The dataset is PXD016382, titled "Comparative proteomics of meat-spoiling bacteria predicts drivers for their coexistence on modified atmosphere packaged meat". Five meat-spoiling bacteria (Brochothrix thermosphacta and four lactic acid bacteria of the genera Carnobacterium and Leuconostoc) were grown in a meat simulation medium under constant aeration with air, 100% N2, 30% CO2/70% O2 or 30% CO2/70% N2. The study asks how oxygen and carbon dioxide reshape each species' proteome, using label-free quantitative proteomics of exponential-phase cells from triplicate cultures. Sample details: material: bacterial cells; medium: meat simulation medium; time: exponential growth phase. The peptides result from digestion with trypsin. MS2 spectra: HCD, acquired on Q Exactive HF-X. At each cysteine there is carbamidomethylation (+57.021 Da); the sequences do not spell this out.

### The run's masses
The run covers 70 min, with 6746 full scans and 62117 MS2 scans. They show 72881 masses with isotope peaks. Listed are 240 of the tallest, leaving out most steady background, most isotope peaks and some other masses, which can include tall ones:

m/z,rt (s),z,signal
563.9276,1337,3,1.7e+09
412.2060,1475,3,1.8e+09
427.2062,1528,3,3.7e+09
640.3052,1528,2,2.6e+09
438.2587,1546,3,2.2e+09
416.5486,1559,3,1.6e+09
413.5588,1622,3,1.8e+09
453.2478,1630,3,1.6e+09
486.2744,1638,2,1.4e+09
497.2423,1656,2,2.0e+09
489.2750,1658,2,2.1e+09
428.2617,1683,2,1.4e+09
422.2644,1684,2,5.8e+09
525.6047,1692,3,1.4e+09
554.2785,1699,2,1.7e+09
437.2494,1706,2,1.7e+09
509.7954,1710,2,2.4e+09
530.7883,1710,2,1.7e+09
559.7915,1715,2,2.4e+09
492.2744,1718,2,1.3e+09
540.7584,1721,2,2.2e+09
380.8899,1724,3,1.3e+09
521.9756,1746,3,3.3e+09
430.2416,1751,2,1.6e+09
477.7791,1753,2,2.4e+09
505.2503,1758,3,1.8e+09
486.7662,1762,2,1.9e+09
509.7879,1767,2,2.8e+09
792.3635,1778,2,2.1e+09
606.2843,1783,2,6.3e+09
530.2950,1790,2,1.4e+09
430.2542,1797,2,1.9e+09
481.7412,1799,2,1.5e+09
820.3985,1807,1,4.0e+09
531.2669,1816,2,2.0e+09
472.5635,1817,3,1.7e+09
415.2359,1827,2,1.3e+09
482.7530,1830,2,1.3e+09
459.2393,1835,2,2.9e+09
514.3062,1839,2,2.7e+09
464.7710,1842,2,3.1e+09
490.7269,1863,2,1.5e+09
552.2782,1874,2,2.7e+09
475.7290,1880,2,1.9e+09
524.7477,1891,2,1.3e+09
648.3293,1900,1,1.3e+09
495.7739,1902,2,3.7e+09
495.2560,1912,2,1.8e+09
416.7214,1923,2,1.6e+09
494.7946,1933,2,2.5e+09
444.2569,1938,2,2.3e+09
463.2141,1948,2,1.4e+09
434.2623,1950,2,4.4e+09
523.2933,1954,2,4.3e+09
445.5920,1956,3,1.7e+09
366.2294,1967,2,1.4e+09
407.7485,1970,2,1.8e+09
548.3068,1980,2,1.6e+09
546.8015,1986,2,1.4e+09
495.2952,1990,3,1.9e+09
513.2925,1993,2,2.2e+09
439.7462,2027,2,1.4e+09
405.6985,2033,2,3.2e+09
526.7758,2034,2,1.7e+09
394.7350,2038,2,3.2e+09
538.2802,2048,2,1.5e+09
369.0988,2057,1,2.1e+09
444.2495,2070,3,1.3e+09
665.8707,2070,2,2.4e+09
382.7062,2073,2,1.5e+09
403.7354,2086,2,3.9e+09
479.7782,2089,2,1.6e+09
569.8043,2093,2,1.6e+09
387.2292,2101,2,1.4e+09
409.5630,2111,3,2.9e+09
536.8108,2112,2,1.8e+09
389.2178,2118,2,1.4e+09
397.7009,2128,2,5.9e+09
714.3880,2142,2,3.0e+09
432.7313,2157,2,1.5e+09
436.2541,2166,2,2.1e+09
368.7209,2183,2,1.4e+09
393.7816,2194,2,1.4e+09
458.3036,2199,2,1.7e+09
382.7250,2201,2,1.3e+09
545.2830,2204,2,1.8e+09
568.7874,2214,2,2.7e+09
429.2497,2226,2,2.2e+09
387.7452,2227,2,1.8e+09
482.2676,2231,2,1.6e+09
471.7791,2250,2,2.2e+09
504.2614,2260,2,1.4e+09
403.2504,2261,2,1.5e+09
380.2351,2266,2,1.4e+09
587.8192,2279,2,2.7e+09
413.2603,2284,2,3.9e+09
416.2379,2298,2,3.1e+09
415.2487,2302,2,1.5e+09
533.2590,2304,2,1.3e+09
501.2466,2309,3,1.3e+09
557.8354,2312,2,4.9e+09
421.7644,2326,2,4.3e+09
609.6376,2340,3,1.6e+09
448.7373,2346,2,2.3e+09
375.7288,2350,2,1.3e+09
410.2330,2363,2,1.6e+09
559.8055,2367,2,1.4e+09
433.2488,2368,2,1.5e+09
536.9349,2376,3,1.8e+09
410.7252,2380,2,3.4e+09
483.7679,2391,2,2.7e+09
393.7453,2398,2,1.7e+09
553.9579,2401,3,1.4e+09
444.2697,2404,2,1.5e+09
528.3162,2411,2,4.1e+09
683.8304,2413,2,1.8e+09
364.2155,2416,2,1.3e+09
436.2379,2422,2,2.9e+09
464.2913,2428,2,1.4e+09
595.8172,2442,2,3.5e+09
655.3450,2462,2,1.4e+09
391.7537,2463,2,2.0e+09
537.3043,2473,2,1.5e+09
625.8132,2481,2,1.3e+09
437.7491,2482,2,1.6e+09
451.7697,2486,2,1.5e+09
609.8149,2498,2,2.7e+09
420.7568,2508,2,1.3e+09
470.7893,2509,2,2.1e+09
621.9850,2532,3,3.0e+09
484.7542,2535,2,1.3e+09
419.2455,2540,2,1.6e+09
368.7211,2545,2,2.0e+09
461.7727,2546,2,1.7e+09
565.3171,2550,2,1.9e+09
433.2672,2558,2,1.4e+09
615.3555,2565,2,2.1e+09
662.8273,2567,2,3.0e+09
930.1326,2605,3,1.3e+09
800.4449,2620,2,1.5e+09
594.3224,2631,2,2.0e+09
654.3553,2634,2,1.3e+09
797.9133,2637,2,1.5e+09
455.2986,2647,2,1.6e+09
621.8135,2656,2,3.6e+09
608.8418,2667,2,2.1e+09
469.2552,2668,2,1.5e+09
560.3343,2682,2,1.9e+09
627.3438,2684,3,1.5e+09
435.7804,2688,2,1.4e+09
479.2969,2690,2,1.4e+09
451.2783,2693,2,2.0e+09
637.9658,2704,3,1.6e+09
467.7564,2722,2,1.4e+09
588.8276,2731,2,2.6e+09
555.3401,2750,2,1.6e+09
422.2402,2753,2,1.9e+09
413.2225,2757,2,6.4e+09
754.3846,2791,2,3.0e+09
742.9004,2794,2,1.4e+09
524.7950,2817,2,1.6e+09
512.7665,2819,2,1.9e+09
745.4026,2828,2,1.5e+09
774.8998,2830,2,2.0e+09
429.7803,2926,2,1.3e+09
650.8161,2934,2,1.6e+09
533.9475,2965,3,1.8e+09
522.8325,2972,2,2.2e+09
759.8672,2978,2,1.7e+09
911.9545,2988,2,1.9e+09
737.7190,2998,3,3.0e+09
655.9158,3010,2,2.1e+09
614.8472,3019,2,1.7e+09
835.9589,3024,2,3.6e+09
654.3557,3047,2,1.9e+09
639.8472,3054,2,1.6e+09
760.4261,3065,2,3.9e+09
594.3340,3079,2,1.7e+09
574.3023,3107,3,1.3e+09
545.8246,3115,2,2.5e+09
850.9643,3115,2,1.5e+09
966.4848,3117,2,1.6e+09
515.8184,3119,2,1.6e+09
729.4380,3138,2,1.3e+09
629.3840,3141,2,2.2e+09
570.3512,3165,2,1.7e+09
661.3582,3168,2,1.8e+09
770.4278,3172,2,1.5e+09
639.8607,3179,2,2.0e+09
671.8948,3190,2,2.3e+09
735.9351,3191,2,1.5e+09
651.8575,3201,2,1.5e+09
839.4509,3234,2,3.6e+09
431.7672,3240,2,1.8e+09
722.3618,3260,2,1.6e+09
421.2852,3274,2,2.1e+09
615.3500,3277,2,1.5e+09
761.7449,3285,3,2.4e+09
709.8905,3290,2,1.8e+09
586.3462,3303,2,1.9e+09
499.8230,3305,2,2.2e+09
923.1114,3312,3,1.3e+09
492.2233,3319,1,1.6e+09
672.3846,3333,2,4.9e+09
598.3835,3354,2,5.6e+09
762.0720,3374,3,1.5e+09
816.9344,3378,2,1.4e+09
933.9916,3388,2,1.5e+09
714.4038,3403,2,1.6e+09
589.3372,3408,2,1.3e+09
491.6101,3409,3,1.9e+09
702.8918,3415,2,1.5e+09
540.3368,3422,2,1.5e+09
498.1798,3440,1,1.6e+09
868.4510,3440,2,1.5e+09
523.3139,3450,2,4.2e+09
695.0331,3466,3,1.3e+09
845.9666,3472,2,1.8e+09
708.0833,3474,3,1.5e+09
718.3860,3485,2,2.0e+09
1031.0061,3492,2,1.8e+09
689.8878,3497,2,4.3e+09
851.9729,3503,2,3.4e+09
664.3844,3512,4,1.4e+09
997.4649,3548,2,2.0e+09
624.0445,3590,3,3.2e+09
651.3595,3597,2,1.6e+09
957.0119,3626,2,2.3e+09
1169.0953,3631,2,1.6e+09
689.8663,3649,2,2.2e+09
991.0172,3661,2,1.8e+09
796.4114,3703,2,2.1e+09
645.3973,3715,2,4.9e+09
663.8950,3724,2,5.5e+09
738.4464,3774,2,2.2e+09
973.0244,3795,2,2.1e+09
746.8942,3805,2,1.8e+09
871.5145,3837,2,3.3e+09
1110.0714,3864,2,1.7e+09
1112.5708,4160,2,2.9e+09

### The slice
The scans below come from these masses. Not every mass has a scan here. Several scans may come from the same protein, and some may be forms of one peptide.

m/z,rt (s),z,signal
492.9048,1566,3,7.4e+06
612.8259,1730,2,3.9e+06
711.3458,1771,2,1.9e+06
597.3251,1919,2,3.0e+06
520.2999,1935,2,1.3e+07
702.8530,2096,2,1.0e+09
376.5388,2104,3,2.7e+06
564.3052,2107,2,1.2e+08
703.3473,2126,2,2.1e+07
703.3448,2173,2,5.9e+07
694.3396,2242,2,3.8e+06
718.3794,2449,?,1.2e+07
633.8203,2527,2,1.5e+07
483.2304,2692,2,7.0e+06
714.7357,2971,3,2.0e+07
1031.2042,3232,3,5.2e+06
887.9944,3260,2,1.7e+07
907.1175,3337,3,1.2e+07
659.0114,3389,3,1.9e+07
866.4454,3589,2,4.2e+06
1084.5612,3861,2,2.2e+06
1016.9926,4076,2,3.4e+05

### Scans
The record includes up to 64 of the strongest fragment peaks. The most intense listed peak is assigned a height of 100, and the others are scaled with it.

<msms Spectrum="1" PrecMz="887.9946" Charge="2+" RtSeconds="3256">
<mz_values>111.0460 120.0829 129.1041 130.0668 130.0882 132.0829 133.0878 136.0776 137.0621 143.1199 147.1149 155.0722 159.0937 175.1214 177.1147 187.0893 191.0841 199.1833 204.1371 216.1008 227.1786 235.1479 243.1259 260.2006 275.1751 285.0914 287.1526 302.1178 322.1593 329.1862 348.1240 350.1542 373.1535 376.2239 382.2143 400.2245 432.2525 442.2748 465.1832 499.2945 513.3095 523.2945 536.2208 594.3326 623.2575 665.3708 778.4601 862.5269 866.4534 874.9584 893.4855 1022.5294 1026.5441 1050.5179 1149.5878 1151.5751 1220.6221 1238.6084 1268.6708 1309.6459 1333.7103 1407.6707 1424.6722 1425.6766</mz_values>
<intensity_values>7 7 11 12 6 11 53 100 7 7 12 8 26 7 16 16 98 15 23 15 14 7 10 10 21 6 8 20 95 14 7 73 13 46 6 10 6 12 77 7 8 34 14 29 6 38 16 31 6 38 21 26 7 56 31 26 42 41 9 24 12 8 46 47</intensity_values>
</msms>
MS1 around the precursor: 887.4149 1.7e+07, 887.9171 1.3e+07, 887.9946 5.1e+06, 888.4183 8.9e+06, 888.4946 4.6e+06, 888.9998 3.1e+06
Peptide call: LISQLAVYPCEVNIR
Certainty: very likely, 90%
From: GNAT family N-acetyltransferase (CKN69_04320, A0A4R9CJ47)
Fragment assignments:
y1: 175.1214
y8: 1050.5179
y9: 1149.5878
y10: 1220.6221
y11: 1333.7103
b2: 227.1786
b4: 442.2748
a2: 199.1833
imm Y: 136.0776

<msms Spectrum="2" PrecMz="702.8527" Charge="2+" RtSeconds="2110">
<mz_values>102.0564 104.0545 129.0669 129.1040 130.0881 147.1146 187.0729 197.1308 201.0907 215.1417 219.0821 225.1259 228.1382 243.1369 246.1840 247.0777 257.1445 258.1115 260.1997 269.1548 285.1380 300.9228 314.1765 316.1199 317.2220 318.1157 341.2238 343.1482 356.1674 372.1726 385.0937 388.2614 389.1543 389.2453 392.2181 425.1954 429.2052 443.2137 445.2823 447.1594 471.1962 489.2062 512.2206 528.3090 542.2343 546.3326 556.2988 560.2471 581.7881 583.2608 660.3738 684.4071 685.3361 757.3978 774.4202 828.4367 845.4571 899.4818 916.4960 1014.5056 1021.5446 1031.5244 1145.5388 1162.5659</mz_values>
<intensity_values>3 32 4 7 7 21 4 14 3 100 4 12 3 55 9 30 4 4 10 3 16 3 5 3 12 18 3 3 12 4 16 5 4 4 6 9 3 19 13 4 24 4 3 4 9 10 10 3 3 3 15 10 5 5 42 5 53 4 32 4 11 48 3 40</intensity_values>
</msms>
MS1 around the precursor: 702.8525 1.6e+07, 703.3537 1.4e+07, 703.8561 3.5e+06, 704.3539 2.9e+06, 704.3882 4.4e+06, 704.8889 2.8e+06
Peptide call: EIMDAANNTGAAVK
Certainty: near certain, 99%
From: Small ribosomal subunit protein uS7 (rpsG, A0A2R7ZTN1)
Fragment assignments:
y1: 147.1146
y2: 246.1840
y3: 317.2220
y4: 388.2614
y5: 445.2823
y6: 546.3326
y7: 660.3738
y8: 774.4202
y9: 845.4571
y10: 916.4960
y11: 1031.5244
y12: 1162.5659
y12(2+): 581.7881
b2: 243.1369
b4: 489.2062
b5: 560.2471
y1-H2O: 129.1040
y1-NH3: 130.0881
y8-NH3: 757.3978
y9-NH3: 828.4367
y11-NH3: 1014.5056
y12-NH3: 1145.5388
b2-H2O: 225.1259
b3-H2O: 356.1674
b4-H2O: 471.1962
b5-H2O: 542.2343
a1: 102.0564
a2: 215.1417
int(GA): 129.0669
int(DA): 187.0729
int(MD-CO): 219.0821
int(MD): 247.0777
int(DAA): 258.1115
int(MDA): 318.1157
int(MDAA): 389.1543
imm M: 104.0545

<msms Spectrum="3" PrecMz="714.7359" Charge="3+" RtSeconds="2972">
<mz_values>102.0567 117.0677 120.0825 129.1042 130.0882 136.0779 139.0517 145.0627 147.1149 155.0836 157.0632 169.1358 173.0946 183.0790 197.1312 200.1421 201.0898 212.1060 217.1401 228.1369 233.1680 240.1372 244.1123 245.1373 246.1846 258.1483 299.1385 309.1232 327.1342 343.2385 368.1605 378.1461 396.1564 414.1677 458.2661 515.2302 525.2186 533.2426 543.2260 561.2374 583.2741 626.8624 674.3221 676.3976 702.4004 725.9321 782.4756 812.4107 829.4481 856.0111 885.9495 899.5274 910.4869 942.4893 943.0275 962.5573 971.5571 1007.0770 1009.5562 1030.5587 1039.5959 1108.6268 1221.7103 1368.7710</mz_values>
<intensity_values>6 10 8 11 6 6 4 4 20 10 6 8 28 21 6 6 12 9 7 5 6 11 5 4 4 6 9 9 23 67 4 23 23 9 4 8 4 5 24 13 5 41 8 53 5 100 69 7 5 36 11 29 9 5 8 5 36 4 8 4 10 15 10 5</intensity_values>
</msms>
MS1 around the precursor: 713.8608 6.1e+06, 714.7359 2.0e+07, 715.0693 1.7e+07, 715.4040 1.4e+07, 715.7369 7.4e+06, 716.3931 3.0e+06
Peptide call: EAGSSFIVVGRPITQAADPVK
Certainty: near certain, 99%
From: Orotidine 5'-phosphate decarboxylase (pyrF, A0A2R8A063)
Fragment assignments:
y1: 147.1149
y2: 246.1846
y3: 343.2385
y4: 458.2661
y8: 829.4481
y10: 1039.5959
y12(2+): 626.8624
y13(2+): 676.3976
y14(2+): 725.9321
y15(2+): 782.4756
y16(2+): 856.0111
y17(2+): 899.5274
y19(2+): 971.5571
y20(2+): 1007.0770
b2: 201.0898
y1-H2O: 129.1042
y1-NH3: 130.0882
y19-H2O(2+): 962.5573
b2-H2O: 183.0790
b4-H2O: 327.1342
b5-H2O: 414.1677
b6-H2O: 561.2374
b7-H2O: 674.3221
a1: 102.0567
a2: 173.0946
int(GS-CO): 117.0677
int(GS): 145.0627
int(PV-CO): 169.1358
int(PV): 197.1312
imm F: 120.0825

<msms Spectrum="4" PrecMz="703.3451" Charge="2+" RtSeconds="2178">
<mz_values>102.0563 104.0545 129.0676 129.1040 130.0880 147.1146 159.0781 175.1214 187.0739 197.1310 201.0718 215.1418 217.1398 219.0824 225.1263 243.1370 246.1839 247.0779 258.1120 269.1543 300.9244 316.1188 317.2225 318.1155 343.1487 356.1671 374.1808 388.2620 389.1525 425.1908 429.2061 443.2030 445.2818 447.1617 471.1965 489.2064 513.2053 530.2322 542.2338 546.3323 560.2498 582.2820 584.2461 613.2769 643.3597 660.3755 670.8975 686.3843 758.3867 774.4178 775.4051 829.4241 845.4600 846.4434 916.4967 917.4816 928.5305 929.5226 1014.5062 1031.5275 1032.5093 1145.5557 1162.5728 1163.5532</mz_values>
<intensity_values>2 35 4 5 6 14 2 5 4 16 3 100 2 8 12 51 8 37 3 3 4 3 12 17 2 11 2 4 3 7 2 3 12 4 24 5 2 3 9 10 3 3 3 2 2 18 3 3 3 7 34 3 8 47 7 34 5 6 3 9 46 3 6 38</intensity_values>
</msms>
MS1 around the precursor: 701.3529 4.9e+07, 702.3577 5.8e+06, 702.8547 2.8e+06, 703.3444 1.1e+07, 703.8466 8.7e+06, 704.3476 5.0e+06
Against scan 2, the neutral mass is about 0.98 Da heavier. Recurring here: that scan's b5, y1, y2, y3, y4, y5, y6 and y7. Shifted by that mass: scan 2's y8 to 775.4051, y9 to 846.4434, y10 to 917.4816, y11 to 1032.5093, y12 to 1163.5532.
Peptide call: EIMDAAN[Deamidated]NTGAAVK
Certainty: very likely, 95%
From: Small ribosomal subunit protein uS7 (rpsG, A0A2R7ZTN1)
Fragment assignments:
y1: 147.1146
y2: 246.1839
y3: 317.2225
y4: 388.2620
y5: 445.2818
y6: 546.3323
y7: 660.3755
y8: 775.4051
y9: 846.4434
y10: 917.4816
y11: 1032.5093
y12: 1163.5532
y12(2+): 582.2820
b2: 243.1370
b3: 374.1808
b4: 489.2064
b5: 560.2498
y1-H2O: 129.1040
y1-NH3: 130.0880
y9-NH3: 829.4241
y11-H2O: 1014.5062
b2-H2O: 225.1263
b3-H2O: 356.1671
b4-H2O: 471.1965
b5-H2O: 542.2338
b6-H2O: 613.2769
a1: 102.0563
a2: 215.1418
int(GA): 129.0676
int(TG): 159.0781
int(DA): 187.0739
int(MD-CO): 219.0824
int(MD): 247.0779
int(DAA): 258.1120
int(MDA): 318.1155
int(MDAA): 389.1525
imm M: 104.0545

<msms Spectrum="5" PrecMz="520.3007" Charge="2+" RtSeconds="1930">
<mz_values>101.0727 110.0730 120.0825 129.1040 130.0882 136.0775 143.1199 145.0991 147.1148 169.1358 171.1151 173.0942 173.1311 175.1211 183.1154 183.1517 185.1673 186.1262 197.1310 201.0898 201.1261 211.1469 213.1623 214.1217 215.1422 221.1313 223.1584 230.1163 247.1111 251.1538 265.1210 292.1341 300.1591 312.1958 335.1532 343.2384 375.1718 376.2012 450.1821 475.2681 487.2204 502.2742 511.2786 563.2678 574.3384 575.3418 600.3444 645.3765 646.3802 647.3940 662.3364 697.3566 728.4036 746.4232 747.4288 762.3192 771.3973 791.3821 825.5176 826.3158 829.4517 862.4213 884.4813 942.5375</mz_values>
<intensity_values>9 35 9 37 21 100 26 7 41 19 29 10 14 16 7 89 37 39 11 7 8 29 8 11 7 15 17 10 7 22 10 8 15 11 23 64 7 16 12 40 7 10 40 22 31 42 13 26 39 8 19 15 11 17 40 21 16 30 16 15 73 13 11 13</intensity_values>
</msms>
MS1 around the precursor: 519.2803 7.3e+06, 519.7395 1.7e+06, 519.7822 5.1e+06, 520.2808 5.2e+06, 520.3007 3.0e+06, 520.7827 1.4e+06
Against scan 3, the neutral mass is about 1102.60 Da lighter. Shared peaks include scan 3's y1, y3 and y8.
Peptide call: PITQAADPVK
Certainty: near certain, 99%
From: Orotidine 5'-phosphate decarboxylase (pyrF, A0A2R8A063)
Fragment assignments:
y1: 147.1148
y3: 343.2384
y6: 600.3444
y7: 728.4036
y8: 829.4517
y9: 942.5375
b2: 211.1469
b3: 312.1958
b7: 697.3566
y1-H2O: 129.1040
y1-NH3: 130.0882
a2: 183.1517
imm Q: 101.0727

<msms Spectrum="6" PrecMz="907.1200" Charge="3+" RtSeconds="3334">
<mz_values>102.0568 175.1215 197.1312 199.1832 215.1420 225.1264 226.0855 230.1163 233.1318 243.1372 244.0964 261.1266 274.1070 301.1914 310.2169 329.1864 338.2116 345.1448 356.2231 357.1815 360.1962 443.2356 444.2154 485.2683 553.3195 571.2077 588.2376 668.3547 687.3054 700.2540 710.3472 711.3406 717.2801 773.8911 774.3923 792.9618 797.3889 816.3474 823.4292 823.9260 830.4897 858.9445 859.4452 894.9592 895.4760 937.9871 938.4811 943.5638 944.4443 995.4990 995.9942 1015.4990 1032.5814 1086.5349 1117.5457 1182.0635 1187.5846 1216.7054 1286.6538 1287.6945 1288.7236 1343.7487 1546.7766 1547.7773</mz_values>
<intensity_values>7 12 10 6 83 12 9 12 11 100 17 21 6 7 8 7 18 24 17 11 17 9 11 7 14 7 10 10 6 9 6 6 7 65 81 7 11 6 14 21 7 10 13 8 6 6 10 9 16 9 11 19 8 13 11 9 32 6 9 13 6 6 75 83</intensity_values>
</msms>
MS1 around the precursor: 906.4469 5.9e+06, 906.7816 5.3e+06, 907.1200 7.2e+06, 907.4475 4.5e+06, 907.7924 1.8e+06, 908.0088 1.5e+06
Peptide call: unassigned

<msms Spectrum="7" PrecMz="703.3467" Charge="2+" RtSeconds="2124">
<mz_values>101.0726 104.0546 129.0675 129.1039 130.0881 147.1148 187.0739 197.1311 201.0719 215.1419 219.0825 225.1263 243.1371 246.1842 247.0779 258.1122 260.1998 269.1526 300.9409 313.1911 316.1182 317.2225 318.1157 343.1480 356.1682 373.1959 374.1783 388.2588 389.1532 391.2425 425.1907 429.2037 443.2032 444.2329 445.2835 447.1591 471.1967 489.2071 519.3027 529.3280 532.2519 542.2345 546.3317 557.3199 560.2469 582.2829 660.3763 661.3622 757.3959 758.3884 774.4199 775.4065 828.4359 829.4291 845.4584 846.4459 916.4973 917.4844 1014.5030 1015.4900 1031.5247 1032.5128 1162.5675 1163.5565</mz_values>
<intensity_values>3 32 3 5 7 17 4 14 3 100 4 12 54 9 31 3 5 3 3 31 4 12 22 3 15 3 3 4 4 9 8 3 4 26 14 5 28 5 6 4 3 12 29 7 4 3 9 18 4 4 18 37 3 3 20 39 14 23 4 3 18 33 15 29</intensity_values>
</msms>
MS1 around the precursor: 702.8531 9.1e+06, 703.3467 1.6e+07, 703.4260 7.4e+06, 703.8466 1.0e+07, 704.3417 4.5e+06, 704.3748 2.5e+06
The same precursor as scan 4. A modification may sit on another residue here, which would move the fragments between the two sites. The peaks in common include that scan's y5, y6, y8, y9, y10, y11, y12 and y12(2+).
Peptide call: EIMDAANN[Deamidated]TGAAVK
Certainty: toss-up, 60%
Other candidates: EIMDAAN[Deamidated]NTGAAVK - long shot, 35%
These differ only in where the modification sits.
From: Small ribosomal subunit protein uS7 (rpsG, A0A2R7ZTN1)
Fragment assignments, assuming the first:
y1: 147.1148
y2: 246.1842
y3: 317.2225
y4: 388.2588
y5: 445.2835
y6: 546.3317
y7: 661.3622
y8: 775.4065
y9: 846.4459
y10: 917.4844
y11: 1032.5128
y12: 1163.5565
y12(2+): 582.2829
b2: 243.1371
b3: 374.1783
b4: 489.2071
b5: 560.2469
y1-H2O: 129.1039
y1-NH3: 130.0881
y8-H2O: 757.3959
y8-NH3: 758.3884
y9-H2O: 828.4359
y11-H2O: 1014.5030
y11-NH3: 1015.4900
b2-H2O: 225.1263
b3-H2O: 356.1682
b4-H2O: 471.1967
b5-H2O: 542.2345
a2: 215.1419
a5: 532.2519
int(GA-CO): 101.0726
int(GA): 129.0675
int(DA): 187.0739
int(MD-CO): 219.0825
int(MD): 247.0779
int(DAA): 258.1122
int(MDA): 318.1157
int(MDAA): 389.1532
imm M: 104.0546

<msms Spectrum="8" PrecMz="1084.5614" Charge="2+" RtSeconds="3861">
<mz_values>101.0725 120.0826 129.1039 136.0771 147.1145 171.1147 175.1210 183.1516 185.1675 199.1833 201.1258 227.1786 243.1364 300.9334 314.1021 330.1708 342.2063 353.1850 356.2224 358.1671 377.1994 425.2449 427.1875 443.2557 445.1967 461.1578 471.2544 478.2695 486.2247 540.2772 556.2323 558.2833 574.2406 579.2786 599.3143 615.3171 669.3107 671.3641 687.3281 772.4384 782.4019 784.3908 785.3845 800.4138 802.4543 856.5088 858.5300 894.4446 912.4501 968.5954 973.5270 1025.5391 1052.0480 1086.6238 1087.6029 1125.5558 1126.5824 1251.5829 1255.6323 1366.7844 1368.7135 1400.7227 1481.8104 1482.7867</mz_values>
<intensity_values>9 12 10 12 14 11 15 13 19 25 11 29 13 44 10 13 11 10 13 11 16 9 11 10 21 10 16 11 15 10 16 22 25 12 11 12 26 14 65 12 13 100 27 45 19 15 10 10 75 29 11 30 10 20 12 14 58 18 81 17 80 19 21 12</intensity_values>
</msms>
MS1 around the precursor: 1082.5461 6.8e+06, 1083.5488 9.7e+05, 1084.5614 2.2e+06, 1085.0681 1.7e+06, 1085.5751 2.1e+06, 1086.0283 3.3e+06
Peptide call: ILEDSEIIETIQPYFMAR
Certainty: near certain, 98%
From: GNAT family N-acetyltransferase (CKN69_04320, A0A4R9CJ47)
Fragment assignments:
y1: 175.1210
y3: 377.1994
y6: 784.3908
y7: 912.4501
y8: 1025.5391
y9: 1126.5824
y10: 1255.6323
y11: 1368.7135
y12: 1481.8104
b2: 227.1786
b3: 356.2224
b4: 471.2544
b5: 558.2833
b6: 687.3281
b7: 800.4138
b5-H2O: 540.2772
b6-H2O: 669.3107
b7-H2O: 782.4019
a2: 199.1833
a4: 443.2557
int(LE): 243.1364
int(SEI): 330.1708
int(LED): 358.1671
int(LEDS): 445.1967
int(EDSE): 461.1578
imm Q: 101.0725
imm F: 120.0826
imm Y: 136.0771

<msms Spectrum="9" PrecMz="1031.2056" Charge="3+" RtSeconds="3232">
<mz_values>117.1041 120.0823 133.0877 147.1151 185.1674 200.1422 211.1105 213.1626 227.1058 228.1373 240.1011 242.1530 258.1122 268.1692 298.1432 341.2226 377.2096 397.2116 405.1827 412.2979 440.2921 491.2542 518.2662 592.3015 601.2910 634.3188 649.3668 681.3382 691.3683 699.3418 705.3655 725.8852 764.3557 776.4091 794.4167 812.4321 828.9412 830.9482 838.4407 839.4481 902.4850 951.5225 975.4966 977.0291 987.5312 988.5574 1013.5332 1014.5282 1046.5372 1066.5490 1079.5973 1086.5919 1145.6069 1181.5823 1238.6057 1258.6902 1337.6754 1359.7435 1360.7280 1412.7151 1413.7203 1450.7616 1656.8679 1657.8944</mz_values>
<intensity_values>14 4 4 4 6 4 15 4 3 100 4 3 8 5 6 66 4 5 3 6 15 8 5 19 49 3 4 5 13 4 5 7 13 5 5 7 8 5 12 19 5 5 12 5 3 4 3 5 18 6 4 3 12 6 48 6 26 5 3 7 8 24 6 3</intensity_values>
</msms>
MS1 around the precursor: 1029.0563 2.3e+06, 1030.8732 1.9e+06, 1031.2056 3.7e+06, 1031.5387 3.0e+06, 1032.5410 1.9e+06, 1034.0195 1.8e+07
Peptide call: unknown

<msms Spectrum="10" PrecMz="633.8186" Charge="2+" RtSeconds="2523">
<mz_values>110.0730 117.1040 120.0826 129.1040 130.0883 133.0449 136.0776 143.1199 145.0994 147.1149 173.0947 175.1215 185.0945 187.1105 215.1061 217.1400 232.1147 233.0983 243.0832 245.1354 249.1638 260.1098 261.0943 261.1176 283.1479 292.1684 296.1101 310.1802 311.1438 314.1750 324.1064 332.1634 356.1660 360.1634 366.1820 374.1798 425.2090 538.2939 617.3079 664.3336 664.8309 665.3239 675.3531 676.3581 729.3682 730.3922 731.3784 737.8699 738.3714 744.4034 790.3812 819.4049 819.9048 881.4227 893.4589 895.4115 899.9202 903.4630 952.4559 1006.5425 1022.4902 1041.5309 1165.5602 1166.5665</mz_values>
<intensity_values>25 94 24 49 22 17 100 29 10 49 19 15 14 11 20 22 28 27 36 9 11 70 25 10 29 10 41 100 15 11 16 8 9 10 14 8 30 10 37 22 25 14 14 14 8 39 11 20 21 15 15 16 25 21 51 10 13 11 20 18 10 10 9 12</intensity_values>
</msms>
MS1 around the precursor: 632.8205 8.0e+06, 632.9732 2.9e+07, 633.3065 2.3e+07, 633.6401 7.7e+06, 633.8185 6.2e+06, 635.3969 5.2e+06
Peptide call: EMIYLNQEAR
Certainty: near certain, 99%
From: GNAT family N-acetyltransferase (CKN69_04320, A0A4R9CJ47)
Fragment assignments:
y1: 175.1215
y5: 617.3079
y6: 730.3922
y7: 893.4589
y8: 1006.5425
b2: 261.0943
b3: 374.1798
b2-H2O: 243.0832
b3-H2O: 356.1660
a2: 233.0983
imm Y: 136.0776

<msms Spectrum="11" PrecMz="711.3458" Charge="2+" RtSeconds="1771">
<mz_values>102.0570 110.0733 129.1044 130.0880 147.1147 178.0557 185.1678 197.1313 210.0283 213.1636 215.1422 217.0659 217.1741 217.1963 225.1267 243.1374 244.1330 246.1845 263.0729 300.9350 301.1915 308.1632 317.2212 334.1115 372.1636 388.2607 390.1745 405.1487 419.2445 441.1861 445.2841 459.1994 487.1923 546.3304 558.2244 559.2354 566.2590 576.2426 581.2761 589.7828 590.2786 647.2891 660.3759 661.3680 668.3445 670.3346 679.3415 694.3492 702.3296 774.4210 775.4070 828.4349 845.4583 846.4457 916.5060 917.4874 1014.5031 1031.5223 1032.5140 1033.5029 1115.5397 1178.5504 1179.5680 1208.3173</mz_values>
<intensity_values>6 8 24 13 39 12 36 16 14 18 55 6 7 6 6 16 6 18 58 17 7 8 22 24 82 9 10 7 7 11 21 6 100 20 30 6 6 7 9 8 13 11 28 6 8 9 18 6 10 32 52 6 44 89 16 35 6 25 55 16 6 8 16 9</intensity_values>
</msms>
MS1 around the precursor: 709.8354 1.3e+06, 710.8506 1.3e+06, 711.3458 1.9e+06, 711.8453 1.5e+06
Against scan 4, this peptide measures about 16.00 Da heavier. Recurring here: that scan's y4, y5, y6, y7, y8, y9, y10 and y11. Shifted by that mass, divided by the ion's charge: scan 4's b3 to 390.1745, b5 to 576.2426, y12(2+) to 590.2786.
Peptide call: EIM[Oxidation]DAAN[Deamidated]NTGAAVK
Certainty: very likely, 85%
Other candidates: EIM[Oxidation]DAANN[Deamidated]TGAAVK - long shot, 10%
These differ only in where the modification sits.
From: Small ribosomal subunit protein uS7 (rpsG, A0A2R7ZTN1)
Fragment assignments, assuming the first:
y1: 147.1147
y2: 246.1845
y3: 317.2212
y4: 388.2607
y5: 445.2841
y6: 546.3304
y7: 660.3759
y8: 775.4070
y9: 846.4457
y10: 917.4874
y11: 1032.5140
y12(2+): 590.2786
b2: 243.1374
b3: 390.1745
b5: 576.2426
y1-H2O: 129.1044
y1-NH3: 130.0880
y9-H2O: 828.4349
y11-H2O: 1014.5031
y12-H2O(2+): 581.2761
b2-H2O: 225.1267
b3-H2O: 372.1636
b4-H2O: 487.1923
b5-H2O: 558.2244
a1: 102.0570
a2: 215.1422
parent-CH4SO(2+): 679.3415
parent-H2O(2+): 702.3296
int(M[Oxidation]D): 263.0729
int(M[Oxidation]DA): 334.1115
int(M[Oxidation]DAA): 405.1487

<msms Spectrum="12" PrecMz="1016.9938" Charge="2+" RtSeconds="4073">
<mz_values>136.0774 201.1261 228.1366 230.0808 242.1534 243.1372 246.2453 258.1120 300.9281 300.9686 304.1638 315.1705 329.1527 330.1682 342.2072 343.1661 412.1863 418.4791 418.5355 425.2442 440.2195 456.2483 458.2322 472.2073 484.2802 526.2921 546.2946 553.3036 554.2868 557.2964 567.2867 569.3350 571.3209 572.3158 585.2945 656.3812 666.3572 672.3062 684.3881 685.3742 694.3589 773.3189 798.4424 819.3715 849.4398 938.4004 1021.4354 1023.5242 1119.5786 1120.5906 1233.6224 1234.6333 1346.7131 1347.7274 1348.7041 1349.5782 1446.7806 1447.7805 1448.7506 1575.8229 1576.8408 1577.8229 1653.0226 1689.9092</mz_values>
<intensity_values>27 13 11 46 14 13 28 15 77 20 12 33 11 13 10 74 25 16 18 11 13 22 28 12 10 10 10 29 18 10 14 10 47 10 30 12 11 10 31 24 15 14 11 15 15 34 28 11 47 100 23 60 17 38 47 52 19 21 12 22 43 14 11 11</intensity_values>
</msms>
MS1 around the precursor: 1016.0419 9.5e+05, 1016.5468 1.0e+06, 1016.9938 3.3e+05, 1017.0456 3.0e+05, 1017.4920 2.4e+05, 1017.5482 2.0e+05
Peptide call: SLEQLIPQGEPYFSDYF
Certainty: very likely, 90%
From: GNAT family N-acetyltransferase (CKN69_04320, A0A4R9CJ47)
Fragment assignments:
y2: 329.1527
y7: 938.4004
y11: 1349.5782
b2: 201.1261
b3: 330.1682
b4: 458.2322
b4-H2O: 440.2195
b5-H2O: 553.3036
b5-NH3: 554.2868
imm Y: 136.0774

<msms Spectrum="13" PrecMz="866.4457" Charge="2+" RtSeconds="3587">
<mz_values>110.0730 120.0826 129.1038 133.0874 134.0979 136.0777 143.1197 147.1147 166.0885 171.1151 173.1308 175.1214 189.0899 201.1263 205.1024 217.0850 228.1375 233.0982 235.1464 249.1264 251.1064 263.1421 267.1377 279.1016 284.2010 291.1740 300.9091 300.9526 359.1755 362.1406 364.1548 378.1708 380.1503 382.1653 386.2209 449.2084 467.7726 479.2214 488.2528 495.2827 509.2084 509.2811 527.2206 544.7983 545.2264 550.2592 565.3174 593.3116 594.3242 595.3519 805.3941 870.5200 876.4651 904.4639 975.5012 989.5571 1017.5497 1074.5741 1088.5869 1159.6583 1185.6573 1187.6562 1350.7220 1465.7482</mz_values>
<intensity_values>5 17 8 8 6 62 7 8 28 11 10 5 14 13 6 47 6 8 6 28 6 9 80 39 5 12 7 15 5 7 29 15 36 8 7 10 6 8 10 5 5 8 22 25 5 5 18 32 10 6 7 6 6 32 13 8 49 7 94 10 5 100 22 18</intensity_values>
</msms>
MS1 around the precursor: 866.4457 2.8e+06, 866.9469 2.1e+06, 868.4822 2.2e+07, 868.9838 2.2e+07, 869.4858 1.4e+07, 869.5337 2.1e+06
Peptide call: LDINHPDVIAVYDTF
Certainty: near certain, 99%
From: GNAT family N-acetyltransferase (CKN69_04320, A0A4R9CJ47)
Fragment assignments:
y1: 166.0885
y2: 267.1377
y3: 382.1653
y4: 545.2264
b5: 593.3116
b7: 805.3941
b8: 904.4639
b9: 1017.5497
b9(2+): 509.2811
b10: 1088.5869
b10(2+): 544.7983
b11: 1187.6562
b12: 1350.7220
b13: 1465.7482
y2-H2O: 249.1264
y3-H2O: 364.1548
y4-H2O: 527.2206
a2: 201.1263
a5: 565.3174
a8: 876.4651
a9: 989.5571
a11: 1159.6583
int(AV-CO): 143.1197
int(AV): 171.1151
int(DT-CO): 189.0899
int(DT): 217.0850
int(IN): 228.1375
int(VY-CO): 235.1464
int(YD-CO): 251.1064
int(VY): 263.1421
int(YD): 279.1016
int(VIA): 284.2010
int(YDT-H2O): 362.1406
int(VYD): 378.1708
int(YDT): 380.1503
int(AVYD): 449.2084
int(VYDT): 479.2214
int(PDVIAV): 595.3519
imm H: 110.0730
imm F: 120.0826
imm Y: 136.0777

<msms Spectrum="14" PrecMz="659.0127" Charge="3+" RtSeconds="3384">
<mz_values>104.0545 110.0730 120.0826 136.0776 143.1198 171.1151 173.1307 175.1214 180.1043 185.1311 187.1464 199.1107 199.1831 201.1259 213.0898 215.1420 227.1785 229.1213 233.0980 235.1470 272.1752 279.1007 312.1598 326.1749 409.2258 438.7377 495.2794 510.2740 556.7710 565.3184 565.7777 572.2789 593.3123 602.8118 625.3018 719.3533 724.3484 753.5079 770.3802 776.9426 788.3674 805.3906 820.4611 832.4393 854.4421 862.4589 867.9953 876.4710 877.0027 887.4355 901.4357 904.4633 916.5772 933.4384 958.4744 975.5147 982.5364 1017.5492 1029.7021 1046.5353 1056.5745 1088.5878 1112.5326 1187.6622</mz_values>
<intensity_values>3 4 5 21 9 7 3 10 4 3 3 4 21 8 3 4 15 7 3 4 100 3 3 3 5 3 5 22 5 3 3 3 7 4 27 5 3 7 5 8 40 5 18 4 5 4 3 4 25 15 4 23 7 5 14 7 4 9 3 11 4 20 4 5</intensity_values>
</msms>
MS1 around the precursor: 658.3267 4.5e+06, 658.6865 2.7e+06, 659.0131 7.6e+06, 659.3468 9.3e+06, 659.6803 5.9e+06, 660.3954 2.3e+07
Relative to scan 13, this peptide measures about 243.14 Da heavier. The peaks in common include that scan's b5, b7, b8, b9, b10 and b11. Moved by the same mass: that scan's y1 to 409.2258 (y3 here), y2 to 510.2740 (y4 here), y3 to 625.3018 (y5 here), y4 to 788.3674 (y6 here).
Peptide call: LDINHPDVIAVYDTFSR
Certainty: near certain, 99%
From: GNAT family N-acetyltransferase (CKN69_04320, A0A4R9CJ47)
Fragment assignments:
y1: 175.1214
y3: 409.2258
y4: 510.2740
y5: 625.3018
y6: 788.3674
y7: 887.4355
y8: 958.4744
b2: 229.1213
b5: 593.3123
b7: 805.3906
b8: 904.4633
b9: 1017.5492
b10: 1088.5878
b11: 1187.6622
a2: 201.1259
a5: 565.3184
a8: 876.4710
int(AV-CO): 143.1198
int(AV): 171.1151
int(IA): 185.1311
int(PD): 213.0898
int(YD): 279.1007
int(PDV): 312.1598
imm H: 110.0730
imm F: 120.0826
imm Y: 136.0776
Probably mixed in: IPDVM[Oxidation]FIVDPR [z=2] - y2 272.1752, b3 326.1749, b5 572.2789, b6 719.3533, b7 832.4393, b9 1046.5353

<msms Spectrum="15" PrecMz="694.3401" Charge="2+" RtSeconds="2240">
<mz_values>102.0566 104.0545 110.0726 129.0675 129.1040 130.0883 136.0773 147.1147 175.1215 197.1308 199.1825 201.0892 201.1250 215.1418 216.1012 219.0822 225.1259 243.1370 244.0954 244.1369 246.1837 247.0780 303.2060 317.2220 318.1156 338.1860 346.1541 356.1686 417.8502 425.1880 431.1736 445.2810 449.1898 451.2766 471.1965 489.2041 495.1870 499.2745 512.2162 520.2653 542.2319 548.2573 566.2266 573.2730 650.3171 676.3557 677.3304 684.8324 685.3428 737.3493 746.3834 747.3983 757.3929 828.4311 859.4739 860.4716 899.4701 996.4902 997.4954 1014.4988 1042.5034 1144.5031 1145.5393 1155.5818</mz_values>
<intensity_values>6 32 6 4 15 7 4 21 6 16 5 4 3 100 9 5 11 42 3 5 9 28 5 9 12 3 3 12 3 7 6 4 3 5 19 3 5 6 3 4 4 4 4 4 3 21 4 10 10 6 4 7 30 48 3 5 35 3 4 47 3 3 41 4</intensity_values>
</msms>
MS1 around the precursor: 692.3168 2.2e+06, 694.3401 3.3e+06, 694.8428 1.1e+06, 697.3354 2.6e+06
Peptide call: EIMDAANN[Ammonia-loss]TGAAVK
Certainty: long shot, 35%
Other candidates: EIMDAAN[Ammonia-loss]NTGAAVK - long shot, 35%
These differ only in where the modification sits.
From: Small ribosomal subunit protein uS7 (rpsG, A0A2R7ZTN1), if the peptide is right
Fragment assignments, assuming the first:
y1: 147.1147
y2: 246.1837
y3: 317.2220
y5: 445.2810
y8: 757.3929
y9: 828.4311
y10: 899.4701
y11: 1014.4988
y12: 1145.5393
y12(2+): 573.2730
b2: 243.1370
b4: 489.2041
y1-H2O: 129.1040
y1-NH3: 130.0883
y11-H2O: 996.4902
b2-H2O: 225.1259
b3-H2O: 356.1686
b4-H2O: 471.1965
b5-H2O: 542.2319
a1: 102.0566
a2: 215.1418
int(GA): 129.0675
int(MD-CO): 219.0822
int(MD): 247.0780
int(MDA): 318.1156
imm M: 104.0545

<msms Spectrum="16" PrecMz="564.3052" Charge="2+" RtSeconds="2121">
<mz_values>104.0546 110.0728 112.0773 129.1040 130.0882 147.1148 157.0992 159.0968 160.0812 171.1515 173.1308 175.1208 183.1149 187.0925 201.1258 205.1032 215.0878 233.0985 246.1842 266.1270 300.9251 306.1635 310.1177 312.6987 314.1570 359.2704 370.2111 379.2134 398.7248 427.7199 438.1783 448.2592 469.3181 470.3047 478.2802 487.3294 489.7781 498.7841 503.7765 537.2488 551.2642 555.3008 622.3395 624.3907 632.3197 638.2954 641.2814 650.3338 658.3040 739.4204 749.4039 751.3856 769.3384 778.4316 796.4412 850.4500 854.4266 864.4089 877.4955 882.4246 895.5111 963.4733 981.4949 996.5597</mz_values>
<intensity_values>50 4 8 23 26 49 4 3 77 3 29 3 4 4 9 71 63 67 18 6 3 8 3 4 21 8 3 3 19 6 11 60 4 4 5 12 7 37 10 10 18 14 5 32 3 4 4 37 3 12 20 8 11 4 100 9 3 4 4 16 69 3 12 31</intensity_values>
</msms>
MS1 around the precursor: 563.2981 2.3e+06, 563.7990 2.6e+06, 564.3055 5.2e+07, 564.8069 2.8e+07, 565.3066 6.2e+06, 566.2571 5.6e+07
Peptide call: KCTFTIMVK
Certainty: very likely, 90%
From: Single-stranded DNA-binding protein (BN424_pa0023, A0A1Z5AZA0)
Fragment assignments:
y1: 147.1148
y2: 246.1842
b4: 537.2488
b5: 638.2954
b6: 751.3856
b7: 882.4246
b8: 981.4949
y1-H2O: 129.1040
y1-NH3: 130.0882
b7-H2O: 864.4089
b8-H2O: 963.4733
a7: 854.4266
parent-H2O(2+): 555.3008
imm M: 104.0546

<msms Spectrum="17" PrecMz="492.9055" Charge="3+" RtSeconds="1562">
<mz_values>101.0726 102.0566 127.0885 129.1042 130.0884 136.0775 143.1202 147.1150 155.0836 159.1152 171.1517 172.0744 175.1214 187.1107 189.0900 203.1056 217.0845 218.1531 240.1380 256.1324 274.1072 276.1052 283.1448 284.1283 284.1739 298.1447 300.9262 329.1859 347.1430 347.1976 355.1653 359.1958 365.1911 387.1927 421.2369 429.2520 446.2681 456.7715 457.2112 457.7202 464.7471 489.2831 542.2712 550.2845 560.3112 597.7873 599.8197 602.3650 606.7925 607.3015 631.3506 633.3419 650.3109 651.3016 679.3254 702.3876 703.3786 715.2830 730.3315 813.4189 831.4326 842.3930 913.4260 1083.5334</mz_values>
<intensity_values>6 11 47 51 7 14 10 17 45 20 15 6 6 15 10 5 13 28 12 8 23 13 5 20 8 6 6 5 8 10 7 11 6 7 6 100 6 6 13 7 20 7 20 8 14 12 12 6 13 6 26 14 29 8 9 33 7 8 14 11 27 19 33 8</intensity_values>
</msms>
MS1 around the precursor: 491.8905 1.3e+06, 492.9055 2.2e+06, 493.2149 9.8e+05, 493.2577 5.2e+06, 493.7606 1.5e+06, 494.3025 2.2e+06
Peptide call: none found

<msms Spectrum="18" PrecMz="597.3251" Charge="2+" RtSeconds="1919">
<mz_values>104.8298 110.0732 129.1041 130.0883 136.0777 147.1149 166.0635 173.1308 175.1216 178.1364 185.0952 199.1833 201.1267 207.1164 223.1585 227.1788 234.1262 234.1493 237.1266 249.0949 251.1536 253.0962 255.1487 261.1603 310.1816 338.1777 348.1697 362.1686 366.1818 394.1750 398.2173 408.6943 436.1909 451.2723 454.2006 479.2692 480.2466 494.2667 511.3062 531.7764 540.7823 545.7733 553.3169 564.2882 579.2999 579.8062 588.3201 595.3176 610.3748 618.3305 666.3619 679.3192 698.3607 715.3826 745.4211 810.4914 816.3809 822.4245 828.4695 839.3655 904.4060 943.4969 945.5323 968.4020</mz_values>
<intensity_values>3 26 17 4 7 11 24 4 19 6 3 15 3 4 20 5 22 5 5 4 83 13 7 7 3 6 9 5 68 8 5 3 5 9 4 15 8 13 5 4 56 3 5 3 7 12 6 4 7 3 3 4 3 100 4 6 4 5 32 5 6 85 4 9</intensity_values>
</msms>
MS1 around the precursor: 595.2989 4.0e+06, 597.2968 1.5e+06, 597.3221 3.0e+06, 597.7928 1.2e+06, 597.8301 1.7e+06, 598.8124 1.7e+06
Peptide call: LHDIPNTVER
Certainty: near certain, 99%
From: Orotidine 5'-phosphate decarboxylase (pyrF, A0A2R8A063)
Fragment assignments:
y1: 175.1216
y5: 618.3305
y6: 715.3826
y7: 828.4695
y8: 943.4969
y9(2+): 540.7823
b2: 251.1536
b3: 366.1818
b4: 479.2692
y6-NH3: 698.3607
y9-H2O(2+): 531.7764
b3-H2O: 348.1697
a2: 223.1585
a4: 451.2723
parent-H2O(2+): 588.3201
int(TV-CO): 173.1308
int(TV): 201.1267
int(HD): 253.0962
imm H: 110.0732

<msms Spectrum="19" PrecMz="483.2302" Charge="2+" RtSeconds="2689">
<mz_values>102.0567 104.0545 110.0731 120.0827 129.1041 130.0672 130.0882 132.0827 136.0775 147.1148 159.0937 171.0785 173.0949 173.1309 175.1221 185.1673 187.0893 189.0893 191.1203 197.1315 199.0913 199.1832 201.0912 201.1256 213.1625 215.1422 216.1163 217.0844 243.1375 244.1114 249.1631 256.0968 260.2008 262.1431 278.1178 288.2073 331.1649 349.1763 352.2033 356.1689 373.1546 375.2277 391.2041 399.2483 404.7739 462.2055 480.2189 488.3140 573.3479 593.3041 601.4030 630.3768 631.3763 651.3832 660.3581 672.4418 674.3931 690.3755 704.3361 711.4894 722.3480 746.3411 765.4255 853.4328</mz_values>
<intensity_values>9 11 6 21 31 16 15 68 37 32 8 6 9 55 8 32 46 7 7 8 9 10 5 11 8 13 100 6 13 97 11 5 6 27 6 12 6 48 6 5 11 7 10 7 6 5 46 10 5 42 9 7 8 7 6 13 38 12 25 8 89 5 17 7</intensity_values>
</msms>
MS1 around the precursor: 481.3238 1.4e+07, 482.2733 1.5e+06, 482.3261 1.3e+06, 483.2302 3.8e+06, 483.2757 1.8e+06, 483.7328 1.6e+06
Peptide call: GWEIMSDK
Certainty: near certain, 99%
From: GNAT family N-acetyltransferase (CKN69_04320, A0A4R9CJ47)
Fragment assignments:
y1: 147.1148
y2: 262.1431
y3: 349.1763
y4: 480.2189
y5: 593.3041
y6: 722.3480
b2: 244.1114
b3: 373.1546
y1-H2O: 129.1041
y1-NH3: 130.0882
y3-H2O: 331.1649
y4-H2O: 462.2055
y6-H2O: 704.3361
a2: 216.1163
int(EI-CO): 215.1422
int(EI): 243.1375
imm E: 102.0567
imm M: 104.0545
imm W: 159.0937
Probably mixed in: SLNYLIDK [z=2] - b2 201.1256, y3 375.2277, y4 488.3140, y5 651.3832, y6 765.4255

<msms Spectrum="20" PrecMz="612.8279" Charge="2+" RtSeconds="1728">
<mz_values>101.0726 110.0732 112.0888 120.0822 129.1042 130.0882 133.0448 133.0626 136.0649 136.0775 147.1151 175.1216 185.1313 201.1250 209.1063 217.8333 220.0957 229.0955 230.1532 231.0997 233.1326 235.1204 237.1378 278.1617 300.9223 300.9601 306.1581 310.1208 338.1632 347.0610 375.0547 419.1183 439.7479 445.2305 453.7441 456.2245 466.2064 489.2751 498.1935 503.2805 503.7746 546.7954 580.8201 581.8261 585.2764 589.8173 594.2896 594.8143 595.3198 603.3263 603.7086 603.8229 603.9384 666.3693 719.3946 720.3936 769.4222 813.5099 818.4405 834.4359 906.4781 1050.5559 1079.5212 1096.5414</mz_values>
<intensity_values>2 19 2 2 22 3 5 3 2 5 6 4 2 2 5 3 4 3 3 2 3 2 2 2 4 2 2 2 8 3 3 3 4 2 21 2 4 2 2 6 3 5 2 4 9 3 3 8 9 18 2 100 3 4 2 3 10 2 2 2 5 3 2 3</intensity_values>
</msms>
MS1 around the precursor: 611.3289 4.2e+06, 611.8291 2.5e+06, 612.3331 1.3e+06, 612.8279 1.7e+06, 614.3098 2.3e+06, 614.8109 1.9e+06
Peptide call: KTEEAPLHVSN
Certainty: very likely, 90%
From: Phosphoserine aminotransferase (serC, A0AAW8R9F3)
Fragment assignments:
y1: 133.0626
y2: 220.0957
y4: 456.2245
y6: 666.3693
y10: 1096.5414
b2: 230.1532
b7: 769.4222
b8: 906.4781
b8(2+): 453.7441
b9(2+): 503.2805
b10(2+): 546.7954
y7-H2O: 719.3946
y10-NH3: 1079.5212
b8-NH3(2+): 445.2305
parent-H2O(2+): 603.8229
imm H: 110.0732

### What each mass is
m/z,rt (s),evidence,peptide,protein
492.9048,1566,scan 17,unassigned,-
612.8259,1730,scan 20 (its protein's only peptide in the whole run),KTEEAPLHVSN,serC (rests on one peptide)
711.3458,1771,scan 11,EIM[Oxidation]DAAN[Deamidated]NTGAAVK (site uncertain),rpsG
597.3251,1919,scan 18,LHDIPNTVER,pyrF
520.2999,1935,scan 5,PITQAADPVK,pyrF
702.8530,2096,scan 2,EIMDAANNTGAAVK,rpsG
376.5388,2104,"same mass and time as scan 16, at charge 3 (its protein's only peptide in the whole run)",KCTFTIMVK,Single-stranded DNA-binding protein (A0A1Z5AZA0) (rests on one peptide)
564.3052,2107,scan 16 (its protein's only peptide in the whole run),KCTFTIMVK,Single-stranded DNA-binding protein (A0A1Z5AZA0) (rests on one peptide)
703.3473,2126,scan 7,EIMDAANN[Deamidated]TGAAVK (site uncertain),rpsG
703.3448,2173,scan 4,EIMDAAN[Deamidated]NTGAAVK,rpsG
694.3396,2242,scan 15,EIMDAANN[Ammonia-loss]TGAAVK (only a guess),"rpsG, if the peptide is right"
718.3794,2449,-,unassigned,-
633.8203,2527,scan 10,EMIYLNQEAR,GNAT family N-acetyltransferase (A0A4R9CJ47)
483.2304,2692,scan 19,GWEIMSDK,GNAT family N-acetyltransferase (A0A4R9CJ47)
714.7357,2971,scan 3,EAGSSFIVVGRPITQAADPVK,pyrF
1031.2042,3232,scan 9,unassigned,-
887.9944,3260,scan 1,LISQLAVYPCEVNIR,GNAT family N-acetyltransferase (A0A4R9CJ47)
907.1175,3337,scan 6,unassigned,-
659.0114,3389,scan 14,LDINHPDVIAVYDTFSR,GNAT family N-acetyltransferase (A0A4R9CJ47)
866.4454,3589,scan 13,LDINHPDVIAVYDTF,GNAT family N-acetyltransferase (A0A4R9CJ47)
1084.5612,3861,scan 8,ILEDSEIIETIQPYFMAR,GNAT family N-acetyltransferase (A0A4R9CJ47)
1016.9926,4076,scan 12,SLEQLIPQGEPYFSDYF,GNAT family N-acetyltransferase (A0A4R9CJ47)

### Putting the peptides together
- Scans 1, 8, 10, 12, 13, 14 and 19: 7 peptides of GNAT family N-acetyltransferase (CKN69_04320, A0A4R9CJ47). These scans cover residues 70-84, 141-148, 171-187, 241-250, 280-297 and 390-406 of its 406 residues.
- Scans 3, 5 and 18: 3 peptides of Orotidine 5'-phosphate decarboxylase (pyrF, A0A2R8A063). These scans cover residues 62-71 and 204-224 of its 238 residues.